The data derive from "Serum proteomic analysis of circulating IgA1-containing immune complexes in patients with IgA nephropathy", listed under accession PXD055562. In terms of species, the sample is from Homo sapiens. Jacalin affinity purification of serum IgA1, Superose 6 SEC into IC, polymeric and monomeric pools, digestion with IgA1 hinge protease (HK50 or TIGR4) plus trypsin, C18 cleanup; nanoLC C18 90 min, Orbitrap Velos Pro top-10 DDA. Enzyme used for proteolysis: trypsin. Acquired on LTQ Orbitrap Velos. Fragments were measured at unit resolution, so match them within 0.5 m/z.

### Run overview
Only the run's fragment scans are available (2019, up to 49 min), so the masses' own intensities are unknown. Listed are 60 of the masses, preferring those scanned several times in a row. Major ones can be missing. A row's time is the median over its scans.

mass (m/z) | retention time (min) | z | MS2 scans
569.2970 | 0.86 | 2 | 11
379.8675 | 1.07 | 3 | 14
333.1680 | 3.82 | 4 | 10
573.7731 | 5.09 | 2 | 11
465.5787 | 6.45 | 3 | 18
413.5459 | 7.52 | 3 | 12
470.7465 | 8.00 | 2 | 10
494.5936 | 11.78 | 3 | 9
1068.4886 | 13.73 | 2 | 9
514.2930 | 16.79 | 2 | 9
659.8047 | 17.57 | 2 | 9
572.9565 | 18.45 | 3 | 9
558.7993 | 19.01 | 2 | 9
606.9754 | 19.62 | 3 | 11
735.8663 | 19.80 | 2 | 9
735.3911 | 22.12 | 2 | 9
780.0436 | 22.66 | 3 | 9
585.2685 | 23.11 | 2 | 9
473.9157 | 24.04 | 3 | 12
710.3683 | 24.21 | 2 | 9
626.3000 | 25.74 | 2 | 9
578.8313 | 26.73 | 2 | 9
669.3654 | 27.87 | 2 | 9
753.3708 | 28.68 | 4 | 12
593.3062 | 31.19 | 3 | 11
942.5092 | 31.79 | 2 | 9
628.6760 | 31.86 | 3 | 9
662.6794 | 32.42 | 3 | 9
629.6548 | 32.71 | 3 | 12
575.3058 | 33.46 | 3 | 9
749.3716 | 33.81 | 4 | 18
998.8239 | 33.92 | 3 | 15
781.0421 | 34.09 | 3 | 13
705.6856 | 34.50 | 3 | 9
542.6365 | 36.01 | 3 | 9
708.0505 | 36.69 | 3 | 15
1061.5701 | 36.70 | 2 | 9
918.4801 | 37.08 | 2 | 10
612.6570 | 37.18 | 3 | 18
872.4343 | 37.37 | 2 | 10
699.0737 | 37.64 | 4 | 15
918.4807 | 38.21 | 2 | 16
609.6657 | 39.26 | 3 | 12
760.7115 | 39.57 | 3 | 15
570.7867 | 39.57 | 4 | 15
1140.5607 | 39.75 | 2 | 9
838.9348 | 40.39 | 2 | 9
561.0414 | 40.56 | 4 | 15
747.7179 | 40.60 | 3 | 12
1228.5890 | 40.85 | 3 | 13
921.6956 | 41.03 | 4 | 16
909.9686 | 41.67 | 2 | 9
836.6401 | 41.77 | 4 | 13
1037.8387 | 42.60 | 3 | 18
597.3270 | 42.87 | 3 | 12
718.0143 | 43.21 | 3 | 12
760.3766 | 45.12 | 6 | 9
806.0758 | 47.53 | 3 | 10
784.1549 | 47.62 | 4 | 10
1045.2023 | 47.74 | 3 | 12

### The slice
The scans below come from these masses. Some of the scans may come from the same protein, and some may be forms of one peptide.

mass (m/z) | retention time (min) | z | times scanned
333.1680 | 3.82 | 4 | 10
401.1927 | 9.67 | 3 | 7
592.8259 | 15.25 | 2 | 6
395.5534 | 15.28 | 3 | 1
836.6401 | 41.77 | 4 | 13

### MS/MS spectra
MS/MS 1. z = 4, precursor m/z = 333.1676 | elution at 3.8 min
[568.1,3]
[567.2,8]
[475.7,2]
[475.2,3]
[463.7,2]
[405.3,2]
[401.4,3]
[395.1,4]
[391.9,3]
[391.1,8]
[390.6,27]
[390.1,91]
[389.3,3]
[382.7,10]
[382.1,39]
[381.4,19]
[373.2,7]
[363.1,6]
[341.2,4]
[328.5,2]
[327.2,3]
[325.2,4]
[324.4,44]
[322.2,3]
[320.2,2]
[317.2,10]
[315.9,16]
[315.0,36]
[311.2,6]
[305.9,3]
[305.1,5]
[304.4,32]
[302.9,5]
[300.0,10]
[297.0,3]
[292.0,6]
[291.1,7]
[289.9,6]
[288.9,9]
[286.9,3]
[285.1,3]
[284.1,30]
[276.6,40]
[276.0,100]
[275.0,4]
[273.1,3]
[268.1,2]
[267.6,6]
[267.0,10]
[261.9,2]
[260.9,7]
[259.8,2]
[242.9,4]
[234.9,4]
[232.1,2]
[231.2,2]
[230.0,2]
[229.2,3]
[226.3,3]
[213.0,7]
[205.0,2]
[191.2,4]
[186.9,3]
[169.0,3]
Ion assignments:
- 382.1: y6^2
- 317.2: y8^3 +AD
- 567.2: b5
- 284.1: b5^2
- 390.1: b7^2 +PD
- 381.4: b3 or b7-H2O^2
- 568.1: b5 isotope
Peptide: DKHADPDFTRK
Certainty: 0.90

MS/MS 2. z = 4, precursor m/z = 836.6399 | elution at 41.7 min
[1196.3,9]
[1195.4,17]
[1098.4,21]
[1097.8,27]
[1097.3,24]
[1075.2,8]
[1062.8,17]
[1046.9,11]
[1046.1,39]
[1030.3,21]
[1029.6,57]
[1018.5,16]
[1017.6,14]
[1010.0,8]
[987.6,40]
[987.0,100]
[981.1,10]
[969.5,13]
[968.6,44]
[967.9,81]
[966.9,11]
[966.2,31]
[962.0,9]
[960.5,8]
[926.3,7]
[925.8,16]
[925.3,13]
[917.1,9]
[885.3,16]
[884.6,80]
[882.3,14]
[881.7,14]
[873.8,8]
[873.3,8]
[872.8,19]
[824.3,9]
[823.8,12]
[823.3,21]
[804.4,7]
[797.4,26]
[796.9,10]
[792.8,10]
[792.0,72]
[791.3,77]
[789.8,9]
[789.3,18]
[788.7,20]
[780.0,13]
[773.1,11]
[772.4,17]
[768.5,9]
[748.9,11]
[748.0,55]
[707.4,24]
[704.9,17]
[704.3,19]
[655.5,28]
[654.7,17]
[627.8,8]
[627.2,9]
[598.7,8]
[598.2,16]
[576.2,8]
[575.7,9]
Ion assignments:
- 748.0: y14^2
- 791.3: y15^2 +S
- 884.6: y17^2 +SV
- 966.2: y18^2 +Y
- 1017.6: y19^2 +C
- 1046.1: y20^2 +G
- 967.9: y27^3
- 987.0: y28^3 +G
- 1029.6: y29^3 +Q
- 576.2: b11^2
- 707.4: b14^2 +CGC
- 1018.5: b20^2
- 1075.2: b21^2 +L
Peptide: SAVQGPPERDLCGCYSVSSVLPGCAEPWNHGK
Certainty: 0.90

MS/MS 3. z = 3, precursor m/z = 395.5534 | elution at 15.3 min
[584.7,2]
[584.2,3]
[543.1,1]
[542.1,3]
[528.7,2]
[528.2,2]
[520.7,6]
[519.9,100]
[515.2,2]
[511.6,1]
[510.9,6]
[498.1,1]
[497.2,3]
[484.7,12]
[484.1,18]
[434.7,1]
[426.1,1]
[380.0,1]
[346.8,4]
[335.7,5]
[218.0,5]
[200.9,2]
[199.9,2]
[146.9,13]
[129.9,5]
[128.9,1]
Ion assignments:
- 146.9: y1 +Q
- 218.0: y2 +A
- 515.2: y5 +PTV
- 542.1: b5
- 335.7: b6^2 +K
- 484.1: b9^2 +PTV
- 519.9: b10^2 +A
- 129.9: y1-NH3
- 497.2: y5-H2O
- 543.1: b5 isotope
Peptide: AHVSFKPTVAQ
Certainty: 0.99

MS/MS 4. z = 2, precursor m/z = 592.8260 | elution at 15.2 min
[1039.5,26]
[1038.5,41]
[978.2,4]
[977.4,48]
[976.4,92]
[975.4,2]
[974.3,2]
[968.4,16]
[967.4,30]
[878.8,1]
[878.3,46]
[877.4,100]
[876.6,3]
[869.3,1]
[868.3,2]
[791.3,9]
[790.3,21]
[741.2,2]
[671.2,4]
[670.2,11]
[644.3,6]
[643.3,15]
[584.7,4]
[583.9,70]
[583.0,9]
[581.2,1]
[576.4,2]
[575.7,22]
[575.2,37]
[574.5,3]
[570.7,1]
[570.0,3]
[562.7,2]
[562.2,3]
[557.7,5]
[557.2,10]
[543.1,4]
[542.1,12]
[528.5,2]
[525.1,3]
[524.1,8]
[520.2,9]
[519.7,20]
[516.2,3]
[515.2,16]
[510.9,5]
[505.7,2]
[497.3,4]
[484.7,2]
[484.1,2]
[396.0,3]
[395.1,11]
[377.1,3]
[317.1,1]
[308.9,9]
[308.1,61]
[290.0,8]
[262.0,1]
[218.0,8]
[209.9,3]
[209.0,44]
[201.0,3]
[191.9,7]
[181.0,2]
The same neutral mass as scan 3, at another charge and at about the same time. The peaks in common include that scan's b5, b9^2, b10^2, y2 and y5.
Ion assignments:
- 218.0: y2 +AQ
- 317.1: y3 +V
- 515.2: y5 +PT
- 643.3: y6 +K
- 790.3: y7 +F
- 877.4: y8 +S
- 976.4: y9 +V
- 557.2: y10^2 +H
- 209.0: b2 +AH
- 308.1: b3 +V
- 395.1: b4 +S
- 542.1: b5 +F
- 670.2: b6 +K
- 868.3: b8 +PT
- 967.4: b9 +V
- 484.1: b9^2
- 1038.5: b10 +A
- 519.7: b10^2
- 201.0: y2-NH3
- 290.0: b3-H2O
- 377.1: b4-H2O
- 524.1: b5-H2O
- 181.0: a2
- 583.9: p-H2O^2
- 396.0: b4 isotope
- 516.2: y5 isotope
- 525.1: b5-H2O isotope
- 543.1: b5 isotope
- 644.3: y6 isotope
- 671.2: b6 isotope
- 791.3: y7 isotope
- 878.3: y8 isotope
- 968.4: b9 isotope
- 977.4: y9 isotope
- 1039.5: b10 isotope
Peptide: AHVSFKPTVAQ
Certainty: 0.99

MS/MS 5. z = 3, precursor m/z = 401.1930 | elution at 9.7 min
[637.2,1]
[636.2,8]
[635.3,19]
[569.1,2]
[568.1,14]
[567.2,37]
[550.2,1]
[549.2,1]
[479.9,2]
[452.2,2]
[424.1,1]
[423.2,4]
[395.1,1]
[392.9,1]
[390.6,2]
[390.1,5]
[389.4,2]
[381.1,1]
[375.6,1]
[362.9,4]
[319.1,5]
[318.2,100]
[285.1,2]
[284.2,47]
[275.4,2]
Compared with scan 1, this peptide measures about 128.08 Da lighter. Recurring here: that scan's b5, b5^2 and b7^2. Moved by the same mass, divided by the ion's charge: scan 1's y6^2 to 318.2 (y5^2 here).
Ion assignments:
- 423.2: y3 +FTR
- 635.3: y5 +PD
- 318.2: y5^2
- 567.2: b5
- 284.2: b5^2
- 390.1: b7^2 +PD
- 424.1: y3 isotope
- 568.1: b5 isotope
- 636.2: y5 isotope
Peptide: DKHADPDFTR
Certainty: 0.99

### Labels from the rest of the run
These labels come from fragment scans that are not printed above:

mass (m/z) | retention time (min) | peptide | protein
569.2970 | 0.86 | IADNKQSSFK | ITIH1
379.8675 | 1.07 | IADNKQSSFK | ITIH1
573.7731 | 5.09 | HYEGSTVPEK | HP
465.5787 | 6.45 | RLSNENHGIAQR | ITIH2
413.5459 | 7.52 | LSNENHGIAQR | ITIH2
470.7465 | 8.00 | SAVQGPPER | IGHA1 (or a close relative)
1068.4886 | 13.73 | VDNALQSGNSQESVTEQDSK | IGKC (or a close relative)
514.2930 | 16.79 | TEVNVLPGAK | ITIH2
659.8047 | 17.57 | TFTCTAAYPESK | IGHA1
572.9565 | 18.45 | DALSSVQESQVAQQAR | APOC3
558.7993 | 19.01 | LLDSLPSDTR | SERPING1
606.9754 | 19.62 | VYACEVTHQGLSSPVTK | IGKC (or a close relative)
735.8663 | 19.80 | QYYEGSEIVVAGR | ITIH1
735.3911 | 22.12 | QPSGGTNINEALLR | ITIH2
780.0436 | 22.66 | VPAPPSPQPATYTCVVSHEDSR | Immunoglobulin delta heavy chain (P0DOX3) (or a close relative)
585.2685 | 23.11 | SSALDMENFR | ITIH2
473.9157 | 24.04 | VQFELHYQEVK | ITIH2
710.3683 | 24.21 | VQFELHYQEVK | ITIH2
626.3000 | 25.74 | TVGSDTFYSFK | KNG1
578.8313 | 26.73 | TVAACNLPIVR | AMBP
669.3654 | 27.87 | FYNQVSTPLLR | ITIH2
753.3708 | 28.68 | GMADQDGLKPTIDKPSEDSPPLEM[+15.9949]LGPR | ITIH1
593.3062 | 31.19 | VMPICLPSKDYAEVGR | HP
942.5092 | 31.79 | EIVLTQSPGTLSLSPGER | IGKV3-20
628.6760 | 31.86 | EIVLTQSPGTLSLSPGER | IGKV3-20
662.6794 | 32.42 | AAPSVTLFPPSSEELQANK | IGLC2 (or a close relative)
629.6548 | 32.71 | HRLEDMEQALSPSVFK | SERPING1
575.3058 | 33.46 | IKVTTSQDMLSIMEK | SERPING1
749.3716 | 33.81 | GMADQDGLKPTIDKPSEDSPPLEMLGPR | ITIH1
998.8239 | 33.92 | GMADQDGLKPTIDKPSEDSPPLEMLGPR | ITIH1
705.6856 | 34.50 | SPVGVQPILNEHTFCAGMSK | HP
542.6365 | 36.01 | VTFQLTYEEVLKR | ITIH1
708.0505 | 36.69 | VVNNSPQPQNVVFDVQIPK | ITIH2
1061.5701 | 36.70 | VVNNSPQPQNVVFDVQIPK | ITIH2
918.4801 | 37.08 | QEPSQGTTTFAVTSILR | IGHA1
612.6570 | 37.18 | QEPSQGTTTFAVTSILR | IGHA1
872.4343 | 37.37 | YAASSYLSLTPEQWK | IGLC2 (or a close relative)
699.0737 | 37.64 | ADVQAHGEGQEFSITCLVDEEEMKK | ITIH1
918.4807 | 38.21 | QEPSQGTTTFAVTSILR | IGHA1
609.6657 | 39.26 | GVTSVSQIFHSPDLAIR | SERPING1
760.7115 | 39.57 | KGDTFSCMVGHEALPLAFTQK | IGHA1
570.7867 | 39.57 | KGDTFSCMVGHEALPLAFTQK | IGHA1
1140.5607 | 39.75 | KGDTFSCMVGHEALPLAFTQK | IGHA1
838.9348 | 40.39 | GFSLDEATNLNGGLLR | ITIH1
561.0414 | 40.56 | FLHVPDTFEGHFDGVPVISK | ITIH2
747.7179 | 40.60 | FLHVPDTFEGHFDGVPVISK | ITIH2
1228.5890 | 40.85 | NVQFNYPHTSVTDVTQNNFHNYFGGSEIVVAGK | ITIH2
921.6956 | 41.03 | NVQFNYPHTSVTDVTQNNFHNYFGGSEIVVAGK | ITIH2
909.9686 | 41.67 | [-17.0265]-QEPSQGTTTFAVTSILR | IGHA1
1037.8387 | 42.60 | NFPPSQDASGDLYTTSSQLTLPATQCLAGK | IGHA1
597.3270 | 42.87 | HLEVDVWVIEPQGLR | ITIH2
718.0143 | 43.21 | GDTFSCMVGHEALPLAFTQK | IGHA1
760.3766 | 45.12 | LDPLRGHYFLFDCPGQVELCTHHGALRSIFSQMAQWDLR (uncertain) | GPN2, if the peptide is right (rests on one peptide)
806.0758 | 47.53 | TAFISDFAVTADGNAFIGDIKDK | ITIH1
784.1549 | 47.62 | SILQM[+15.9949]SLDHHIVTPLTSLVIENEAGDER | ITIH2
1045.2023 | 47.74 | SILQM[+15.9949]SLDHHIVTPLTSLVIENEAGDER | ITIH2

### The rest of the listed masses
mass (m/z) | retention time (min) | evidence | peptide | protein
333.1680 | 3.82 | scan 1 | DKHADPDFTRK | ITIH2
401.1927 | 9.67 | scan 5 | DKHADPDFTR | ITIH2
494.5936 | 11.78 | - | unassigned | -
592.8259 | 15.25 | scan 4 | AHVSFKPTVAQ | ITIH2
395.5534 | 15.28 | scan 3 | AHVSFKPTVAQ | ITIH2
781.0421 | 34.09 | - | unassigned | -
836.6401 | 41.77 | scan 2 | SAVQGPPERDLCGCYSVSSVLPGCAEPWNHGK | IGHA1

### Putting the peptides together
- Scans 1, 3, 4 and 5: 3 peptides of Inter-alpha-trypsin inhibitor heavy chain H2 (ITIH2, P19823). These scans cover residues 247-257 and 572-582 of its 946 residues.